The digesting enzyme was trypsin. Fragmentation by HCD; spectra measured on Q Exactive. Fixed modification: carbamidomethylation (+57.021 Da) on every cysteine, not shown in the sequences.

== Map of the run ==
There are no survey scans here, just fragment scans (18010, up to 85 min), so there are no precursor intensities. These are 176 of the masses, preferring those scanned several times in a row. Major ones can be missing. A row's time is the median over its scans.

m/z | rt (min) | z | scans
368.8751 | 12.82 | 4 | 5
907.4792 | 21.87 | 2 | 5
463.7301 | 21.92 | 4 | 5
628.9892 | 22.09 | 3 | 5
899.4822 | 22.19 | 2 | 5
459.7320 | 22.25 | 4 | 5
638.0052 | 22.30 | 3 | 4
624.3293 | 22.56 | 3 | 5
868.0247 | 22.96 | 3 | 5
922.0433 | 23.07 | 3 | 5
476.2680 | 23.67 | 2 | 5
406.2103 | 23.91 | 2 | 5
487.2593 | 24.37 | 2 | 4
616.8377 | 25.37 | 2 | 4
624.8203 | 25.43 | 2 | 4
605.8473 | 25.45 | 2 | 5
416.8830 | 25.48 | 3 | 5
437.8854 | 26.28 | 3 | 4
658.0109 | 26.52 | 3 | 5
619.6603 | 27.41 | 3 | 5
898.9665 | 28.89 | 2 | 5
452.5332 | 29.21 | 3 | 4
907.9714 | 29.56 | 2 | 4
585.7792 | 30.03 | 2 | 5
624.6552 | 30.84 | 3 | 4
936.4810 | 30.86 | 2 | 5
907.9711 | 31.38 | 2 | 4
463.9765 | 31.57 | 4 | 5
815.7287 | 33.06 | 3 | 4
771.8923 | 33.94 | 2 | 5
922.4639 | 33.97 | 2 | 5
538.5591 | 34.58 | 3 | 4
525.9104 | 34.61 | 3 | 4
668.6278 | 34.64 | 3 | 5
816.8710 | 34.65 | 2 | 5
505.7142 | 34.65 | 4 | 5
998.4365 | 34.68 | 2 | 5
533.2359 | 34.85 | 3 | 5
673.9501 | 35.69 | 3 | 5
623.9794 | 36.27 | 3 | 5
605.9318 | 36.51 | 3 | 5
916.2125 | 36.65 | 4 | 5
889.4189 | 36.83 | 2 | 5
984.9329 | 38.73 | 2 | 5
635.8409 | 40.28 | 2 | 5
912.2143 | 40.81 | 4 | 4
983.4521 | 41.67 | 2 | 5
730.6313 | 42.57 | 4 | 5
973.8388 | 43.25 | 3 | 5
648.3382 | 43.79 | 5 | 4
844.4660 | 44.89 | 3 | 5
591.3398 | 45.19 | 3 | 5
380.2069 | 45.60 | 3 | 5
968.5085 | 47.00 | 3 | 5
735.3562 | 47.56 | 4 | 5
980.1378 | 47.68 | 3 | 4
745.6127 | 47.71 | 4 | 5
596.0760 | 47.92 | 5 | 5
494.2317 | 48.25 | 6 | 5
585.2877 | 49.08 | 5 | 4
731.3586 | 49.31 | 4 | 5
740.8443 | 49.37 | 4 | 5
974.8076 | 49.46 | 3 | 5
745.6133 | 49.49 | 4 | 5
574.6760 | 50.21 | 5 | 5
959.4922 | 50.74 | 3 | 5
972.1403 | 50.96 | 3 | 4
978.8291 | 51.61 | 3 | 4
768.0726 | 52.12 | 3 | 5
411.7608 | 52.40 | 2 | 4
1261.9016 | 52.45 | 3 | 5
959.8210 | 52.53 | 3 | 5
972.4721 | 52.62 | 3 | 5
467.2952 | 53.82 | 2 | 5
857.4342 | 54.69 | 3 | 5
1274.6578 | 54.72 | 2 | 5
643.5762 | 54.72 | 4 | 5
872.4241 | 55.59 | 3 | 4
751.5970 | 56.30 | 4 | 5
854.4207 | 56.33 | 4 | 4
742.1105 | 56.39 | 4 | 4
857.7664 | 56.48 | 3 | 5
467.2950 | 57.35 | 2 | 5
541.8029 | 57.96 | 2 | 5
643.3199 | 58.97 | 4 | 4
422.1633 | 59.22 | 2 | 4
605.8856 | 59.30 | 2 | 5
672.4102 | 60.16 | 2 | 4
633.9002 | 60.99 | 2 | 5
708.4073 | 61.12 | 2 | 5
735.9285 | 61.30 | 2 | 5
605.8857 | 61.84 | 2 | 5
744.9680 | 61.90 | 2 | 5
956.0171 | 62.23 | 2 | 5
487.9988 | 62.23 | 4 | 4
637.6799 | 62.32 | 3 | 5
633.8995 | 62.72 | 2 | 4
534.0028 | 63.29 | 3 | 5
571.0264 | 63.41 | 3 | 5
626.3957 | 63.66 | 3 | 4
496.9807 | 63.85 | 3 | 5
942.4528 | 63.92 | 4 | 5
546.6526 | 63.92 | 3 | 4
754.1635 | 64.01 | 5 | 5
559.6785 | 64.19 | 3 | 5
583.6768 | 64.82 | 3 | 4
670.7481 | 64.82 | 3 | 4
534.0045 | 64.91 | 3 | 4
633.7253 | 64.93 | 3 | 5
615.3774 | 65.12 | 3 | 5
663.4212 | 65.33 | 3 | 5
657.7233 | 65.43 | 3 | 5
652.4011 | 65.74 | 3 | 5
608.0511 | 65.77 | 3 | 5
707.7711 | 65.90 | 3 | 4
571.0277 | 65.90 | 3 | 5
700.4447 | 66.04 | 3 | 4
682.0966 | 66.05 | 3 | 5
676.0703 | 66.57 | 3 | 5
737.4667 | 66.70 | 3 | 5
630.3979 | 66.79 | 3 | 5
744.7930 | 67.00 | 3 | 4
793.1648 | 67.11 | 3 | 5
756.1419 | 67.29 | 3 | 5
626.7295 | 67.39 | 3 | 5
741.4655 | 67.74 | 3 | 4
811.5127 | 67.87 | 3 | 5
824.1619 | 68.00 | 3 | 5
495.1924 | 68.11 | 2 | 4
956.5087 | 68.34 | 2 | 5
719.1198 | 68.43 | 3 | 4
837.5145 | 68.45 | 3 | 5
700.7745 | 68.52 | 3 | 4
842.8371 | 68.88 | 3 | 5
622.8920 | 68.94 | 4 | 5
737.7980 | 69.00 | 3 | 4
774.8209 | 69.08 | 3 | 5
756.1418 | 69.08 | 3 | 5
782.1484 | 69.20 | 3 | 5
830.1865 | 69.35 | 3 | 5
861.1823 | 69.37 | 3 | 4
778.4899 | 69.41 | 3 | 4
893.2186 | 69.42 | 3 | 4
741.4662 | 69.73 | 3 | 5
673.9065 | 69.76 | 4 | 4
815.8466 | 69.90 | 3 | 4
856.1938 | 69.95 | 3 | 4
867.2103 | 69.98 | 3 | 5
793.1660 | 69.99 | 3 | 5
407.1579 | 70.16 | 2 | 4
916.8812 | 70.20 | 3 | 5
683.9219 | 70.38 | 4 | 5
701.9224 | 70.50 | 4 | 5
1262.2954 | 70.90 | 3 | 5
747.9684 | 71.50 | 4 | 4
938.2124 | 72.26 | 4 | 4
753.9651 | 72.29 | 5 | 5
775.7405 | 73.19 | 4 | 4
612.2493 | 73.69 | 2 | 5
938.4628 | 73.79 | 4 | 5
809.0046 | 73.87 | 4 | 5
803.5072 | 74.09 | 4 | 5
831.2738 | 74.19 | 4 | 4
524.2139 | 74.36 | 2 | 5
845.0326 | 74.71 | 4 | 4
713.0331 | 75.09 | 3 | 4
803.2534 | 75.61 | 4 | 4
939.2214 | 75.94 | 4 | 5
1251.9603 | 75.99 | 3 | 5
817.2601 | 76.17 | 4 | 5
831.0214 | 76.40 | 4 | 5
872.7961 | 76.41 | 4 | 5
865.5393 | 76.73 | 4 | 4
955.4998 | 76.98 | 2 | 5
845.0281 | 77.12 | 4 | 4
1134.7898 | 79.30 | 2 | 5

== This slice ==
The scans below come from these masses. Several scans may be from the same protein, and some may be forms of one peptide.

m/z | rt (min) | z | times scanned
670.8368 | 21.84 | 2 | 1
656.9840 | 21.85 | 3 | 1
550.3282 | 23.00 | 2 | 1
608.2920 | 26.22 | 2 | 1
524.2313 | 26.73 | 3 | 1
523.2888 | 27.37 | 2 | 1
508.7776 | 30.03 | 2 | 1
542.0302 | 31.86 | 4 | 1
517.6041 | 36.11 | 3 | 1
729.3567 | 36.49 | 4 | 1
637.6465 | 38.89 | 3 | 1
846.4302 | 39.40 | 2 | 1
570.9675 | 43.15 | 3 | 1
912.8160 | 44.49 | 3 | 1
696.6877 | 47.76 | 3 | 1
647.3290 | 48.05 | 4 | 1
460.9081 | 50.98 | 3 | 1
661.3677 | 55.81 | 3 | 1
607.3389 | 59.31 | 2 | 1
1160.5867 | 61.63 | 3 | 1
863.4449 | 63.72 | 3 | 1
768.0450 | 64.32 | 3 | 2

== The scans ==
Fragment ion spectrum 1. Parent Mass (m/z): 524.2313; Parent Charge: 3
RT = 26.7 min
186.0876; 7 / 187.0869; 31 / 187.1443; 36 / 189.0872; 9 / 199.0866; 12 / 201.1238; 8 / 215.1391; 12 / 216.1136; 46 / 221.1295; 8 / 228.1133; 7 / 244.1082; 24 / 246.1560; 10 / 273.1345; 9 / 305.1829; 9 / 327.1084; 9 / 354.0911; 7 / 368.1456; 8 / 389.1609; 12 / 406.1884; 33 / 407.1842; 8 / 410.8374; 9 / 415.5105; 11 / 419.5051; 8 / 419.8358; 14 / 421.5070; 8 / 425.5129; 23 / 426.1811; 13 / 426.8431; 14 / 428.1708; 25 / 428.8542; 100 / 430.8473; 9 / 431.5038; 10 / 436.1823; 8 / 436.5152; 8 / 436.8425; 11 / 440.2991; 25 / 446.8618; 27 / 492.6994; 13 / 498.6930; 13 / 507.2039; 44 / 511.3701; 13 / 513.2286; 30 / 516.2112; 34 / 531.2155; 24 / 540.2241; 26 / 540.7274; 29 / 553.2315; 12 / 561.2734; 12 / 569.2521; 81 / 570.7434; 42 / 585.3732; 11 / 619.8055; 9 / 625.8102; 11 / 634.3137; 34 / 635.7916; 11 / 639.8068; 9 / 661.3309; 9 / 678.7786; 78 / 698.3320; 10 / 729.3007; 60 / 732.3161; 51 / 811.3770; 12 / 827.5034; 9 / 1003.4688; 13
Explained peaks:
187.1443  a2+
215.1391  b2+
246.1560  y2+
354.0911  int. SED[Cation:Na]
389.1609  y3-NH3+
406.1884  y3+
569.2521  y4+
570.7434  y9++
678.7786  y11++
729.3007  y12++
732.3161  y5+
1003.4688  y8+
Call: LTSEDSAIYYCAR and a sodium ion in place of a proton (+21.982 Da), position not fixed by the fragments - about even, 45%; or LTSEDSALYYCAR with a sodium ion in place of a proton (+21.982 Da) (unlocalised) - about even, 45%
These differ only by I and L, which have the same mass.

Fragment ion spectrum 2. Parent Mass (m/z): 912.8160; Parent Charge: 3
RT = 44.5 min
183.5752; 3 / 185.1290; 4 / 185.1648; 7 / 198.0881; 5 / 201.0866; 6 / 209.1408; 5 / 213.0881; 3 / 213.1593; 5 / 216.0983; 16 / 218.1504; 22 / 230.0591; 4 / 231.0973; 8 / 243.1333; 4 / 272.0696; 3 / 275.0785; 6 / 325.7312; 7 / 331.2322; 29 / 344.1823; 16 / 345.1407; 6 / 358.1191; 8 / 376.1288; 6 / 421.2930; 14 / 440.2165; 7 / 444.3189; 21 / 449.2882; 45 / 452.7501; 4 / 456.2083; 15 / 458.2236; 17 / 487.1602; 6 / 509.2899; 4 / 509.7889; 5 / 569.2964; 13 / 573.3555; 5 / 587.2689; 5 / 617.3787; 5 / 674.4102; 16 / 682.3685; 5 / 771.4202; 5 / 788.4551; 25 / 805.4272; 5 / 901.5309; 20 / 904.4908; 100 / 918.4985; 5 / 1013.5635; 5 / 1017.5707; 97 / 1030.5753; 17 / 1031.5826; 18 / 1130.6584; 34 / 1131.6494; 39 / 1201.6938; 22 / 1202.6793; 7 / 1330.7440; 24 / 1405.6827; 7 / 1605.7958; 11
Explained peaks:
185.1290  int. LA
185.1648  a2+
198.0881  int. NT-H2O
201.0866  int. AE
213.0881  int. TE-H2O
213.1593  b2+
216.0983  int. NT
218.1504  y2+
231.0973  int. TE
243.1333  int. EI
331.2322  y3+
344.1823  int. TEL
345.1407  int. NTE
358.1191  int. CNT-H2O
376.1288  int. CNT
421.2930  a4+
444.3189  y4+
449.2882  b4+
452.7501  b9++
456.2083  int. PATGE
458.2236  int. NTEL
509.2899  b10++
509.7889  b10++ isotope
569.2964  int. PATGEI
573.3555  y5+
617.3787  b6+
674.4102  y6+
771.4202  y7-NH3+
788.4551  y7+
901.5309  y8+
904.4908  b9+
1013.5635  y9-NH3+
1017.5707  b10+
1030.5753  y9+
1031.5826  y9+ isotope
1130.6584  b11+
1201.6938  b12+
1330.7440  b13+
1405.6827  y12+
1605.7958  y14+
Call: VIVHPATGEILAECNTELNTEILAK with an M+1 precursor - highly likely, 90%

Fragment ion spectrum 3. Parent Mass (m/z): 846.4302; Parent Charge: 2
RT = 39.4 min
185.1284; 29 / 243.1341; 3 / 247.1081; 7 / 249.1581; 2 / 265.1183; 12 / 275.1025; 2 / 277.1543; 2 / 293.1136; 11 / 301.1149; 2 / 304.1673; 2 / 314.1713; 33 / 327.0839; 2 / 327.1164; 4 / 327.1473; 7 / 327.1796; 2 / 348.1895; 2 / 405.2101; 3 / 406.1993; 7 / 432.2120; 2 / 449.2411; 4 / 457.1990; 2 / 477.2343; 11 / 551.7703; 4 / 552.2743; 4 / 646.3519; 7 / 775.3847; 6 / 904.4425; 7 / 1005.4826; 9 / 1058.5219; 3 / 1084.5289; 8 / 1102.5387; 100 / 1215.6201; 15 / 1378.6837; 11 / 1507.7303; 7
Explained peaks:
185.1284  int. LA
243.1341  b2+
304.1673  y2+
348.1895  int. SFL
449.2411  a4+
477.2343  b4+
551.7703  y9++
552.2743  y9++ isotope
904.4425  b8+
1084.5289  y9-H2O+
1102.5387  y9+
1215.6201  y10+
Call: LESFLAQDQDLKER - more likely than not, 80%

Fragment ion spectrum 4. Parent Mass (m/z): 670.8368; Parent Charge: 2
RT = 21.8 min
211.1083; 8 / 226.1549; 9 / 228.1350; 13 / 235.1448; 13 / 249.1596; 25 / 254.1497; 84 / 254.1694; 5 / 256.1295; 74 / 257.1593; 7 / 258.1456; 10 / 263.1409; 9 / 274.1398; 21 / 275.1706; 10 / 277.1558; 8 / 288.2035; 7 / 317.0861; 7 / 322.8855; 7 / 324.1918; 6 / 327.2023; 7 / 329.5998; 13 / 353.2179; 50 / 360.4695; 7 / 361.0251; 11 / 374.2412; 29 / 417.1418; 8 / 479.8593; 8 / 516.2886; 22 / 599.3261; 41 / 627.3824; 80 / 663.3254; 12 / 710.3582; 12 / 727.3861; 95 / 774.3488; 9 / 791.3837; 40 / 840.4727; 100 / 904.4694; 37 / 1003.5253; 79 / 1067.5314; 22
Explained peaks:
256.1295  b3-H2O+
274.1398  b3+
288.2035  y2+
516.2886  y4+
599.3261  y5-CH4SO+
663.3254  y5+
727.3861  y6-CH4SO+
791.3837  y6+
840.4727  y7-CH4SO+
904.4694  y7+
1067.5314  y8+
Call: SSVYLQM[Oxidation]NNLR - almost certain, 99%

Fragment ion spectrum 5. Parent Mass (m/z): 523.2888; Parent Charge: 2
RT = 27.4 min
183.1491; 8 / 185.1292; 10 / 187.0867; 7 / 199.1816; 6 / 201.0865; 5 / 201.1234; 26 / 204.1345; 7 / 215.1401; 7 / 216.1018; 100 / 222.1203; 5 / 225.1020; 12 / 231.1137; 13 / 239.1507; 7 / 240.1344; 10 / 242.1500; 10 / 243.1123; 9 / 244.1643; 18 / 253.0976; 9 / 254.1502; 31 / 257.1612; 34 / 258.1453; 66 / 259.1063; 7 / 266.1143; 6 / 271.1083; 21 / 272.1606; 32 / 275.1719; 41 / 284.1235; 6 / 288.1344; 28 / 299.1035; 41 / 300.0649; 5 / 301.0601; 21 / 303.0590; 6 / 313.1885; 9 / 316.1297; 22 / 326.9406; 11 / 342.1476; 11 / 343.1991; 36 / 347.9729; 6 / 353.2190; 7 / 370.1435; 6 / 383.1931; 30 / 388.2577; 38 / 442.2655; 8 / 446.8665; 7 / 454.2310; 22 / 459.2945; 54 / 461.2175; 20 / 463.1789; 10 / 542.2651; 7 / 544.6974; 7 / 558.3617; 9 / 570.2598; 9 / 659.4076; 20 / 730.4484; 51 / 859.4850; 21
Explained peaks:
254.1502  int. ATV-H2O
257.1612  y2-H2O+
258.1453  y2-NH3+
272.1606  int. ATV
275.1719  y2+
288.1344  a2+
313.1885  int. ALQ
316.1297  b2+
343.1991  int. ATVA
388.2577  y3+
442.2655  y4-NH3+
459.2945  y4+
558.3617  y5+
659.4076  y6+
730.4484  y7+
859.4850  y8+
Call: WEATVALQK - almost certain, 99%

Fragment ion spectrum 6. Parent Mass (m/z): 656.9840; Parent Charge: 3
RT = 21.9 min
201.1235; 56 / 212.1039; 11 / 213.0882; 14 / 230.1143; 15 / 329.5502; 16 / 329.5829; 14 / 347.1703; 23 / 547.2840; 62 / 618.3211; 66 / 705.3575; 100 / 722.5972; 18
Explained peaks:
201.1235  int. SL
212.1039  int. TQ-H2O
230.1143  int. TQ
347.1703  y3+
547.2840  y5+
618.3211  y6+
705.3575  y7+
Call: [Acetyl]-DIQM[Oxidation]TQTTSSLSASLGDR - about even, 60%

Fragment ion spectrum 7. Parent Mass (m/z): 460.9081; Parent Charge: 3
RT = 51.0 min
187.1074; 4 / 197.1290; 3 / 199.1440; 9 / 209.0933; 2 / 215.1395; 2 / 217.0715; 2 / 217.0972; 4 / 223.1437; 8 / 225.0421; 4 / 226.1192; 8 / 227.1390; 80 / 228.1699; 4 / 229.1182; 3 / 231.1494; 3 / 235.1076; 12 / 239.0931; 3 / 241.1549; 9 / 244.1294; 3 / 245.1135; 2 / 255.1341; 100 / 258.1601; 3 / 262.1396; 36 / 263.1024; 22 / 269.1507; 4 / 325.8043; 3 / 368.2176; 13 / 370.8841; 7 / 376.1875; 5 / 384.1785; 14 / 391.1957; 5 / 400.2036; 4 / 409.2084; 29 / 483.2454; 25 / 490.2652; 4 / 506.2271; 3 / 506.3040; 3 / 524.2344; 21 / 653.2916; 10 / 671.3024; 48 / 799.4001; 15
Explained peaks:
227.1390  a2+
228.1699  int. VK
229.1182  int. LD
235.1076  int. FD-CO
244.1294  y2-H2O+
245.1135  y2-NH3+
255.1341  b2+
262.1396  y2+
263.1024  int. FD
368.2176  b3+
391.1957  y3-H2O+
400.2036  y6++
409.2084  y3+
483.2454  b4+
490.2652  int. DVKF
506.2271  y4-H2O+
524.2344  y4+
653.2916  y5-H2O+
671.3024  y5+
799.4001  y6+
Call: [Delta:H(2)C(2)]-VELDVKFDFDK - highly likely, 90%

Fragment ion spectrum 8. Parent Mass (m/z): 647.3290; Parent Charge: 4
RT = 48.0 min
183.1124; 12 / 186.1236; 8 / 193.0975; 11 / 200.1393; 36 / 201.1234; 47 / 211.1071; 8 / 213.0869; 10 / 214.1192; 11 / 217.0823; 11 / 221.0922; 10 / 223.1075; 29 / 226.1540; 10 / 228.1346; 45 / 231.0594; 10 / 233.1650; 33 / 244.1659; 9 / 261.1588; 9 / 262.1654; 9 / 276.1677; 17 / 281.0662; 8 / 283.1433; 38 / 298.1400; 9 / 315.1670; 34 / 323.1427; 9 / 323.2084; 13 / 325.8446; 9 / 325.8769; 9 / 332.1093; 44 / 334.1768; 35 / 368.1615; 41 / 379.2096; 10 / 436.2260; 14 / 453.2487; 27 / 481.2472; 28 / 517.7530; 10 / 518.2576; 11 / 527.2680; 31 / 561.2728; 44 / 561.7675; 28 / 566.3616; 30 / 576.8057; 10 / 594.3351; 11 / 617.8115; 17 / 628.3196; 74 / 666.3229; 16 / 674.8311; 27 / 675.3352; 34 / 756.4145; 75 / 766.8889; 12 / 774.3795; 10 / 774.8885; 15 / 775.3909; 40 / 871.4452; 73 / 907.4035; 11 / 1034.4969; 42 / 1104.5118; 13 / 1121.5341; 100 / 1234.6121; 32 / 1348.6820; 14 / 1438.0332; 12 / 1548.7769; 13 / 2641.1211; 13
Explained peaks:
183.1124  int. LS-H2O
193.0975  int. GY-CO
200.1393  int. LN-CO
201.1234  int. LS
217.0823  int. TD
221.0922  int. GY
228.1346  int. LN
231.0594  int. DD
233.1650  int. FL-CO
261.1588  int. FL
276.1677  y2+
315.1670  int. SLN
332.1093  int. TDD
334.1768  b3+
368.1615  int. GYF
436.2260  y7++
453.2487  a4+
481.2472  b4+
517.7530  y8++
518.2576  y8++ isotope
527.2680  y4+
561.2728  y9++
594.3351  b5+
617.8115  y10++
628.3196  y5+
666.3229  y11-NH3++
674.8311  y11++
675.3352  y11++ isotope
756.4145  y6+
774.8885  y13++
871.4452  y7+
907.4035  b8-H2O+
1034.4969  y8+
1104.5118  y9-NH3+
1121.5341  y9+
1234.6121  y10+
1348.6820  y11+
1548.7769  y13+
Call: IGYFLTDDLSLNLSYDKTNHTR - almost certain, 99%

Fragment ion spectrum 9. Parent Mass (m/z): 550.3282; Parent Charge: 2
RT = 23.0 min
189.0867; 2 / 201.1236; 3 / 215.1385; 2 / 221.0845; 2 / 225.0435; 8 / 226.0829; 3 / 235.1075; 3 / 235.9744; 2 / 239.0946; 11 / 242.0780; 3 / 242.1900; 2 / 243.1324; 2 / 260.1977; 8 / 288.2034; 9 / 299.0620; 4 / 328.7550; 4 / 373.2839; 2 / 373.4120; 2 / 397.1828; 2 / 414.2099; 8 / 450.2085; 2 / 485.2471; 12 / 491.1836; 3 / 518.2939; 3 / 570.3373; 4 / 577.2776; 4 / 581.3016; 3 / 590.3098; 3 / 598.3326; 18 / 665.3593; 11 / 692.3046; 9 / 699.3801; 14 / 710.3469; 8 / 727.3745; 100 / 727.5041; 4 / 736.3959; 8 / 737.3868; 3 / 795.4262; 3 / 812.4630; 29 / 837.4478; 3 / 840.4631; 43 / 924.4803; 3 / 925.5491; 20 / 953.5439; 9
Explained peaks:
215.1385  int. LE-CO
243.1324  int. LE
260.1977  y2+
373.2839  y3+
397.1828  b3-NH3+
414.2099  b3+
485.2471  b4+
570.3373  a5+
581.3016  b5-NH3+
598.3326  b5+
699.3801  a6+
710.3469  b6-NH3+
727.3745  b6+
812.4630  a7+
840.4631  b7+
925.5491  a8+
953.5439  b8+
Call: RQEALELIK - almost certain, 99%

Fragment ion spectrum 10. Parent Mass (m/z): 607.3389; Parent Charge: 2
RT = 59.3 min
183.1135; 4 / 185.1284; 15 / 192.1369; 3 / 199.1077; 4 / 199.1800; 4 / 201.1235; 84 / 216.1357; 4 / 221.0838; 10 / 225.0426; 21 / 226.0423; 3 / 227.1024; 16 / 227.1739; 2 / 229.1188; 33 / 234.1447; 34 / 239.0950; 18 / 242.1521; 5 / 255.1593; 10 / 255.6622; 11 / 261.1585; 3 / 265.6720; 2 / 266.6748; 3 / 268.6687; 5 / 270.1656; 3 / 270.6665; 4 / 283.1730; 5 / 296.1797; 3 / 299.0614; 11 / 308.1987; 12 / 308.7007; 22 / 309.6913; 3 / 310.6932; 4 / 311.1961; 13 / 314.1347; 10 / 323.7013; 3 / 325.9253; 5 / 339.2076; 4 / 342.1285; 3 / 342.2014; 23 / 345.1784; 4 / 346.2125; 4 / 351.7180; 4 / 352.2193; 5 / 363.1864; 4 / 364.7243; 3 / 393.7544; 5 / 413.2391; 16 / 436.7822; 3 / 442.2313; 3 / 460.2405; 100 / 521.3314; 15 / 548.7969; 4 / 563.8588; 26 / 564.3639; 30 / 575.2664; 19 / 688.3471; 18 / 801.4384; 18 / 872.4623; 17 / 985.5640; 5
Explained peaks:
185.1284  int. IA
199.1077  int. PE-CO
199.1800  int. II-CO
201.1235  a2+
216.1357  y2-H2O+
227.1024  int. PE
227.1739  int. II
229.1188  b2+
234.1447  y2+
314.1347  int. PES
342.1285  int. DPE
342.2014  b3+
345.1784  y3-H2O+
363.1864  y3+
413.2391  b4+
442.2313  y4-H2O+
460.2405  y4+
575.2664  y5+
688.3471  y6+
801.4384  y7+
872.4623  y8+
985.5640  y9+
Call: DIIALLDPESK - almost certain, 99%

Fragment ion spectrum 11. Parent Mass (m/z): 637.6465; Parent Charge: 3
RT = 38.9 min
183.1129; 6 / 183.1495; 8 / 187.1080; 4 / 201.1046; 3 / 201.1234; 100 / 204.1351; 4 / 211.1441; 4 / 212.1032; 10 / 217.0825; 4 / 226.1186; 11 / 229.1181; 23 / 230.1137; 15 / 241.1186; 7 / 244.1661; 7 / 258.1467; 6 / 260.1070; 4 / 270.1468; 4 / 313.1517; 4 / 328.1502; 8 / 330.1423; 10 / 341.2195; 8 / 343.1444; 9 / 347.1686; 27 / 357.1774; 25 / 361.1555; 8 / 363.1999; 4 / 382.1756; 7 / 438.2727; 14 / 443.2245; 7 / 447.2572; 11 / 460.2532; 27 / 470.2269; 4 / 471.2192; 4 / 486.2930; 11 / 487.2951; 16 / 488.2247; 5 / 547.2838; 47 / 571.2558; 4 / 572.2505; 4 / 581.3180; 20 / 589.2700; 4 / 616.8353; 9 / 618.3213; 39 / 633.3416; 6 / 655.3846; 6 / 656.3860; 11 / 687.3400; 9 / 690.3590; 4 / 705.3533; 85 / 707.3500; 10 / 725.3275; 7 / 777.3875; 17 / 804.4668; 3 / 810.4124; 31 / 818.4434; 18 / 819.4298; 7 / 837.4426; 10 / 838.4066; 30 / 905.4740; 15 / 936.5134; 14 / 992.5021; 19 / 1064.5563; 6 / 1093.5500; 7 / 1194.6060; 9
Explained peaks:
201.1234  a2+
212.1032  int. TQ-H2O
229.1181  b2+
230.1137  int. TQ
258.1467  int. SLG
260.1070  int. QM
330.1423  y3-NH3+
343.1444  int. QMT-H2O
347.1686  y3+
357.1774  b3+
361.1555  int. QMT
443.2245  y4-NH3+
460.2532  y4+
488.2247  b4+
547.2838  y5+
571.2558  b5-H2O+
589.2700  b5+
618.3213  y6+
687.3400  y7-H2O+
705.3533  y7+
818.4434  y8+
905.4740  y9+
992.5021  y10+
1093.5500  y11+
1194.6060  y12+
Call: DIQMTQTTSSLSASLGDR - almost certain, 99%

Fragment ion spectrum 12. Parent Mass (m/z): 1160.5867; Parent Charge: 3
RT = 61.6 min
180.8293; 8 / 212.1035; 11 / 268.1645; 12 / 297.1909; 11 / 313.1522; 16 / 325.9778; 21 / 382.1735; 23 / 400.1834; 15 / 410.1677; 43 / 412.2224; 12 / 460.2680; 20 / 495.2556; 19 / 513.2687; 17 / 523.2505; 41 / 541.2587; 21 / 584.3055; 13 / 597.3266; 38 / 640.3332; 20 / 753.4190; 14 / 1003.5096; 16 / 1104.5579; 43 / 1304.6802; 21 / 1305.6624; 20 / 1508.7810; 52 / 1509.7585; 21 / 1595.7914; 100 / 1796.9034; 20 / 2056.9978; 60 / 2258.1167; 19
Explained peaks:
212.1035  int. GPG
268.1645  int. PGL
313.1522  int. PSQ
400.1834  int. PSQS
410.1677  b5-H2O+
460.2680  y3+
513.2687  a6+
523.2505  b6-H2O+
541.2587  b6+
597.3266  y4+
640.3332  b7+
753.4190  y6+
1003.5096  y8+
1104.5579  y9+
1304.6802  y11+
1508.7810  y13+
1595.7914  y14+
2056.9978  y18+
Call: ESGPGLVAPSQSLSITCTVSGFSLTSYGVHWVR - highly likely, 90%

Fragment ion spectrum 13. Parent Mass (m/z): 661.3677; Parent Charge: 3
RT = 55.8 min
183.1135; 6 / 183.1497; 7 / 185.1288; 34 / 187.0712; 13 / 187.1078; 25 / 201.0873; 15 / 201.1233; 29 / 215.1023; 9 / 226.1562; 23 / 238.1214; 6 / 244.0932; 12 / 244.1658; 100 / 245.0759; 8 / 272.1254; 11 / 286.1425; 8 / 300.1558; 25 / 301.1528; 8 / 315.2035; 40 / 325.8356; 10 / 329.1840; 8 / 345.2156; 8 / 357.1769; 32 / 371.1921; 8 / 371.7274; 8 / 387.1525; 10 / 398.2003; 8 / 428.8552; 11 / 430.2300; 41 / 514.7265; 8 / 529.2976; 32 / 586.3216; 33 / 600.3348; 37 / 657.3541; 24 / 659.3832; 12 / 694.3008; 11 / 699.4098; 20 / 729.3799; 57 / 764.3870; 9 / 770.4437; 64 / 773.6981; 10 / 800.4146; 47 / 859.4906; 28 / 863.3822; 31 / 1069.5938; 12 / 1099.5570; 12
Explained peaks:
185.1288  b2+
187.0712  int. AD
187.1078  int. VD-CO
201.0873  int. AE
215.1023  int. VD
226.1562  y2-H2O+
244.0932  int. DQ
244.1658  y2+
272.1254  int. AEA
286.1425  int. AVD
300.1558  int. IAD
315.2035  y3+
329.1840  b6++
357.1769  int. DQL
371.1921  int. ADLA
430.2300  y4+
529.2976  b5+
600.3348  y6+
657.3541  b6+
729.3799  y7+
770.4437  b7+
800.4146  y8+
1069.5938  b10+
1099.5570  y11+
Call: AITKDQLIADLAEAVDAPK - almost certain, 99%

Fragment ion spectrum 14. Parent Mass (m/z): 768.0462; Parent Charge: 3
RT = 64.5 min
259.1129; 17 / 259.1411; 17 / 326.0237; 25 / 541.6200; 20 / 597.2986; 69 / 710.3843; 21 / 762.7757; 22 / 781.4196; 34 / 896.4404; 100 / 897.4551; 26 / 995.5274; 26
Explained peaks:
259.1411  y2-NH3+
597.2986  y5+
710.3843  y6+
781.4196  y7+
896.4404  y8+
995.5274  y9+
Call: DNPIQHLTMEQVDAIFSSTR - highly likely, 90%

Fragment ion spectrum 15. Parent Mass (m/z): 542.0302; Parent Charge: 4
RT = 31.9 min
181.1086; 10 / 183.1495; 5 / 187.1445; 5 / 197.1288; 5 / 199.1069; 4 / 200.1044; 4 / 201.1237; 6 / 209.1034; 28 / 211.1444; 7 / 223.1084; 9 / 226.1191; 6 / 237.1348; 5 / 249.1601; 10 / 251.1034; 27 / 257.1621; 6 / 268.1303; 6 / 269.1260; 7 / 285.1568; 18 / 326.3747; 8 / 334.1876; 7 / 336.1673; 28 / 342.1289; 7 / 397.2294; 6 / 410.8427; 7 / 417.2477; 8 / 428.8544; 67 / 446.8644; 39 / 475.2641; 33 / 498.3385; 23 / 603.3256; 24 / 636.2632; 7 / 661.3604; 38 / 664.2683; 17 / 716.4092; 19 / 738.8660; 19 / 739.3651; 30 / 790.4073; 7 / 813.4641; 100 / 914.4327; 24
Explained peaks:
257.1621  a3+
268.1303  b3-NH3+
285.1568  b3+
334.1876  int. PVH
342.1289  int. PED
417.2477  y3+
603.3256  y4+
664.2683  int. PEDANH
716.4092  y5+
738.8660  y12++
739.3651  y12++ isotope
813.4641  y6+
Call: NGIPVHAPEDANHPLWIER - highly likely, 90%

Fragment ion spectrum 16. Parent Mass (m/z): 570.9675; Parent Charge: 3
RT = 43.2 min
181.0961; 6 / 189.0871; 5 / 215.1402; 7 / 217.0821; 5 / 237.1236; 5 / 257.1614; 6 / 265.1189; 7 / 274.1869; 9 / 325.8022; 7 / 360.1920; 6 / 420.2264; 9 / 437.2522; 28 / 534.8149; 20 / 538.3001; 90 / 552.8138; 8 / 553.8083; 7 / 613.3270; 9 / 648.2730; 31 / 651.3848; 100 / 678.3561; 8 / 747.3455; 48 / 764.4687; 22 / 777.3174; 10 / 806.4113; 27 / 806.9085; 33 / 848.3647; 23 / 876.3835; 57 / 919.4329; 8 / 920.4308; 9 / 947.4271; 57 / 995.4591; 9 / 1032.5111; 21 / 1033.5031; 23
Explained peaks:
215.1402  int. IT
237.1236  int. TY-CO
257.1614  y2-NH3+
265.1189  int. TY
274.1869  y2+
420.2264  y3-NH3+
437.2522  y3+
538.3001  y4+
651.3848  y5+
747.3455  b7+
764.4687  y6+
806.4113  y14++
806.9085  y14++ isotope
876.3835  b8+
919.4329  a9+
920.4308  a9+ isotope
947.4271  b9+
Call: VGGDRFDEAIITYVR - almost certain, 99%

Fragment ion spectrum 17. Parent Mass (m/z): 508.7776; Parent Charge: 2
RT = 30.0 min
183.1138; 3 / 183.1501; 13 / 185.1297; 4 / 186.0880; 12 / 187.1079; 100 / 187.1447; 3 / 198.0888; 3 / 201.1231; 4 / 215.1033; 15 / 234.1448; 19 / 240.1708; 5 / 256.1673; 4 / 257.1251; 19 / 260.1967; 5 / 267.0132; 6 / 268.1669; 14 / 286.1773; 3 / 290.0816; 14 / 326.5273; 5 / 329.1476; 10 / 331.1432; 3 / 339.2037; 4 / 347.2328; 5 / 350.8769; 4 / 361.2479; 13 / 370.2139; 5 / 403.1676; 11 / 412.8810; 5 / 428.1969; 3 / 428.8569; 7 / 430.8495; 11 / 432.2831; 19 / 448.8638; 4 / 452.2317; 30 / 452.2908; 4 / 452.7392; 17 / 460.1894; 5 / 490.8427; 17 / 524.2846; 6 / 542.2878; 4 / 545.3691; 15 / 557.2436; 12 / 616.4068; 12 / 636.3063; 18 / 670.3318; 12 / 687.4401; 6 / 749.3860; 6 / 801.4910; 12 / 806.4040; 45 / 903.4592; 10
Explained peaks:
183.1501  a2+
234.1448  y2+
240.1708  a3+
268.1669  b3+
331.1432  int. GIC
347.2328  y3+
403.1676  int. ICE
428.1969  int. PGIC
452.2317  y8++
460.1894  int. GICE
636.3063  y5+
670.3318  b6+
749.3860  y6+
806.4040  y7+
903.4592  y8+
Call: LPGICELSK - almost certain, 99%

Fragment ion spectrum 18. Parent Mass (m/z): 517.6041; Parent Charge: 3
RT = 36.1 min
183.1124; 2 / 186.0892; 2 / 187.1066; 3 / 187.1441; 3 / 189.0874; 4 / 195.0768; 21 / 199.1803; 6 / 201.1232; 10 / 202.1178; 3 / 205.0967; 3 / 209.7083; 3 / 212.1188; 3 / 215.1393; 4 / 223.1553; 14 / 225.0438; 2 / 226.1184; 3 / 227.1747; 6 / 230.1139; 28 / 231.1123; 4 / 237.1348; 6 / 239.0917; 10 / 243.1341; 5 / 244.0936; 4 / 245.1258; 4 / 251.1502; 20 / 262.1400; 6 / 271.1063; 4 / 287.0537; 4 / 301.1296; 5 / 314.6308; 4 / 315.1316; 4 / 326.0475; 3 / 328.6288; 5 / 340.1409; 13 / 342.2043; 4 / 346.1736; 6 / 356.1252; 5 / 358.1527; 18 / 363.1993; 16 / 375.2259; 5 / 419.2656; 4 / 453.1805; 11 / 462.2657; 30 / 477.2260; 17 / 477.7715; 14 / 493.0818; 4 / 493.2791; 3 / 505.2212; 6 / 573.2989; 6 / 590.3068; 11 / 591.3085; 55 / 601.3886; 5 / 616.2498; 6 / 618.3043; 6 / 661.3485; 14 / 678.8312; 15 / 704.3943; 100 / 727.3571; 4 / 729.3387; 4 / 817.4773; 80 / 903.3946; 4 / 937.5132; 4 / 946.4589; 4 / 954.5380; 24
Explained peaks:
183.1124  int. VT-H2O
189.0874  int. TS
199.1803  int. LL-CO
201.1232  int. VT
202.1178  a2+
205.0967  int. FG
215.1393  int. LE-CO
223.1553  int. HL-CO
227.1747  int. LL
230.1139  b2+
243.1341  int. LE
245.1258  y2-NH3+
251.1502  int. HL
301.1296  int. YH
342.2043  int. LEV
346.1736  y3-NH3+
358.1527  int. GYH
363.1993  y3+
462.2657  y4+
477.7715  y8++
493.2791  int. HLLE
505.2212  int. FGYH
573.2989  y5-H2O+
591.3085  y5+
661.3485  y11++
704.3943  y6+
817.4773  y7+
937.5132  y8-NH3+
954.5380  y8+
Call: TQFGYHLLEVTSR - almost certain, 99%

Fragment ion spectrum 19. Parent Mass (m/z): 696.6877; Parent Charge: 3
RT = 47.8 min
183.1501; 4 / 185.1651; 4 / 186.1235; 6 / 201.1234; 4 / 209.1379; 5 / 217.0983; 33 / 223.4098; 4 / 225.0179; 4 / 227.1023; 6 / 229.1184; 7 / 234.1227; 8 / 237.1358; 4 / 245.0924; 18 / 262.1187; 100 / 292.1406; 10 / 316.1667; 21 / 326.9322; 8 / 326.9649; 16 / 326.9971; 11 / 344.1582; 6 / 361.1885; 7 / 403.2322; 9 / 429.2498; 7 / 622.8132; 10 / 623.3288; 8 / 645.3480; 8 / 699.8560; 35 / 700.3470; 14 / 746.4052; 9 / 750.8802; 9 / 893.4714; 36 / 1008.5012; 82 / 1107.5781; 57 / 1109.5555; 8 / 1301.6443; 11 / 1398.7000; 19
Explained peaks:
201.1234  int. ID-CO
209.1379  int. HV-CO
229.1184  int. ID
234.1227  a2+
237.1358  int. HV
245.0924  b2-NH3+
262.1187  b2+
292.1406  int. PGH
344.1582  b3-NH3+
361.1885  b3+
403.2322  y3+
622.8132  y10++
645.3480  y5+
699.8560  y12++
746.4052  y6+
893.4714  y7+
1008.5012  y8+
1107.5781  y9+
1301.6443  y11+
1398.7000  y12+
Call: FNVIDTPGHVDFTIEVER - almost certain, 99%

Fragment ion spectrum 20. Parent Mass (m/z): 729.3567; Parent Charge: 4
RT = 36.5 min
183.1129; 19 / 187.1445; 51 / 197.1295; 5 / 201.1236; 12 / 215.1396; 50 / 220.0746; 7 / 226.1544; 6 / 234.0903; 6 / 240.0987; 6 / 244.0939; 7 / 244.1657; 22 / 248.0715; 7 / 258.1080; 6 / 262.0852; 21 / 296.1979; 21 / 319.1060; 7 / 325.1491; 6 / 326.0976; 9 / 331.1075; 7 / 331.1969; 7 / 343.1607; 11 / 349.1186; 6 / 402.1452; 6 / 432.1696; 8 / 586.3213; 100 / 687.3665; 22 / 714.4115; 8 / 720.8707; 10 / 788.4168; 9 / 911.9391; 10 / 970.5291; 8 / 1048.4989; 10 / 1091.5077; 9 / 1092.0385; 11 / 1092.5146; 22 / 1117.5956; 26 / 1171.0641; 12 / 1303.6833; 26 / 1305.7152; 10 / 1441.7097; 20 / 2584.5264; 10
Explained peaks:
183.1129  b2-H2O+
187.1445  int. TI-CO
197.1295  int. TI-H2O
201.1236  b2+
215.1396  int. TI
220.0746  int. CS-CO
226.1544  y2-H2O+
234.0903  int. TC-CO
244.1657  y2+
248.0715  int. CS
262.0852  int. TC
296.1979  b3-H2O+
319.1060  int. CSA
331.1075  int. TCS-H2O
331.1969  y3+
343.1607  int. PGTS
349.1186  int. TCS
432.1696  int. YMH
586.3213  y6+
714.4115  y7+
720.8707  y12++
970.5291  y9+
1091.5077  y19++
1117.5956  y10+
1303.6833  y11+
Call: VTITCSASSSVSYMHWFQQKPGTSPK - highly likely, 90%

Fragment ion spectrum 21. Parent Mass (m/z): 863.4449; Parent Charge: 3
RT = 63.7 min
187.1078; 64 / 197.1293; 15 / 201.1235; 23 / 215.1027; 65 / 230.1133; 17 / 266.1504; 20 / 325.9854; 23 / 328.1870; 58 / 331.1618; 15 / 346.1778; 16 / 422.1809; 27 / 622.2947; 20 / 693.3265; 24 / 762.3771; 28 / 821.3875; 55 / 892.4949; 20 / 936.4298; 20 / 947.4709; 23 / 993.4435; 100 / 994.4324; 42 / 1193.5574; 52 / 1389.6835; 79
Explained peaks:
187.1078  a2+
197.1293  int. PV
201.1235  int. LS
215.1027  b2+
230.1133  int. TQ
328.1870  b3+
331.1618  int. TQT
346.1778  int. LMT
422.1809  y3+
622.2947  y5+
693.3265  y6+
821.3875  y7+
936.4298  y8+
993.4435  y9+
1193.5574  y11+
1389.6835  y13+
Call: DVLMTQTPLSLPVSLGDQASISCR - highly likely, 90%

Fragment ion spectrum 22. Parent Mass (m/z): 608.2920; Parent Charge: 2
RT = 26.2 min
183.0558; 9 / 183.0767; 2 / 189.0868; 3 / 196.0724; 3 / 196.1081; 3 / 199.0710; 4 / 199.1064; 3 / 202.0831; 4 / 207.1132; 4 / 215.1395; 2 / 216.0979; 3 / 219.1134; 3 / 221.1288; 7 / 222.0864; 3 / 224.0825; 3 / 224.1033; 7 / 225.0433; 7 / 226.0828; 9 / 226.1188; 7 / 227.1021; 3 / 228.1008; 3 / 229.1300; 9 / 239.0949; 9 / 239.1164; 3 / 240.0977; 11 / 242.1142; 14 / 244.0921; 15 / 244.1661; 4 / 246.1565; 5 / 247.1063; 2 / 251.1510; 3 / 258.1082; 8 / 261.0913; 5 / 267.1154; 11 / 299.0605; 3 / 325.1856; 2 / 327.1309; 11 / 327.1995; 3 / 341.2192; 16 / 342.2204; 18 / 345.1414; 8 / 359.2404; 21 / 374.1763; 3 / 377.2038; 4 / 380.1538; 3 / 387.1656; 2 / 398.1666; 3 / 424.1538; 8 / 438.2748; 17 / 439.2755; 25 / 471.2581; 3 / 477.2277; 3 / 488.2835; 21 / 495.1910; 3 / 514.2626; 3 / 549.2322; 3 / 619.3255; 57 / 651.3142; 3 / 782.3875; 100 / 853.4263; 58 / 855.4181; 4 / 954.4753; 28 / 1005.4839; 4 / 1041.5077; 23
Explained peaks:
189.0868  int. ST
229.1300  y2-NH3+
244.0921  b3-H2O+
246.1565  y2+
261.0913  int. ME
345.1414  b4-H2O+
359.2404  y3+
374.1763  int. MEL
424.1538  int. YME
471.2581  y4-NH3+
488.2835  y4+
495.1910  int. AYME
619.3255  y5+
782.3875  y6+
853.4263  y7+
954.4753  y8+
1041.5077  y9+
Call: SSSTAYMELAR - almost certain, 99%

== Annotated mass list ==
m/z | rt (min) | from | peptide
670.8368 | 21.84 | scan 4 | SSVYLQM[Oxidation]NNLR
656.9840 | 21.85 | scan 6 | [Acetyl]-DIQM[Oxidation]TQTTSSLSASLGDR (uncertain)
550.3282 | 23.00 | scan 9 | RQEALELIK
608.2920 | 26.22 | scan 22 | SSSTAYMELAR
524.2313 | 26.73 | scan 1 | LTSEDSAIYYCAR with a sodium ion in place of a proton (+21.982 Da); the site is not settled (I or L uncertain)
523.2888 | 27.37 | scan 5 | WEATVALQK
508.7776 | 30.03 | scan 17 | LPGICELSK
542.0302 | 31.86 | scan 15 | NGIPVHAPEDANHPLWIER
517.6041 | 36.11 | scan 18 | TQFGYHLLEVTSR
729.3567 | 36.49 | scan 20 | VTITCSASSSVSYMHWFQQKPGTSPK
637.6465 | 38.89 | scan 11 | DIQMTQTTSSLSASLGDR
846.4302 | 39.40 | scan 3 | LESFLAQDQDLKER (uncertain)
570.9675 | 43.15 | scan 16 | VGGDRFDEAIITYVR
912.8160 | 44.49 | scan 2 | VIVHPATGEILAECNTELNTEILAK with an M+1 precursor
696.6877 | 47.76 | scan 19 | FNVIDTPGHVDFTIEVER
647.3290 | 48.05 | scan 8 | IGYFLTDDLSLNLSYDKTNHTR
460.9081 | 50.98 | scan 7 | [Delta:H(2)C(2)]-VELDVKFDFDK
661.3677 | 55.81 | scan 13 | AITKDQLIADLAEAVDAPK
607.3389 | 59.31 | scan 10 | DIIALLDPESK
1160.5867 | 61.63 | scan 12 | ESGPGLVAPSQSLSITCTVSGFSLTSYGVHWVR
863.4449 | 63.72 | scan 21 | DVLMTQTPLSLPVSLGDQASISCR
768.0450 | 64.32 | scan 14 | DNPIQHLTMEQVDAIFSSTR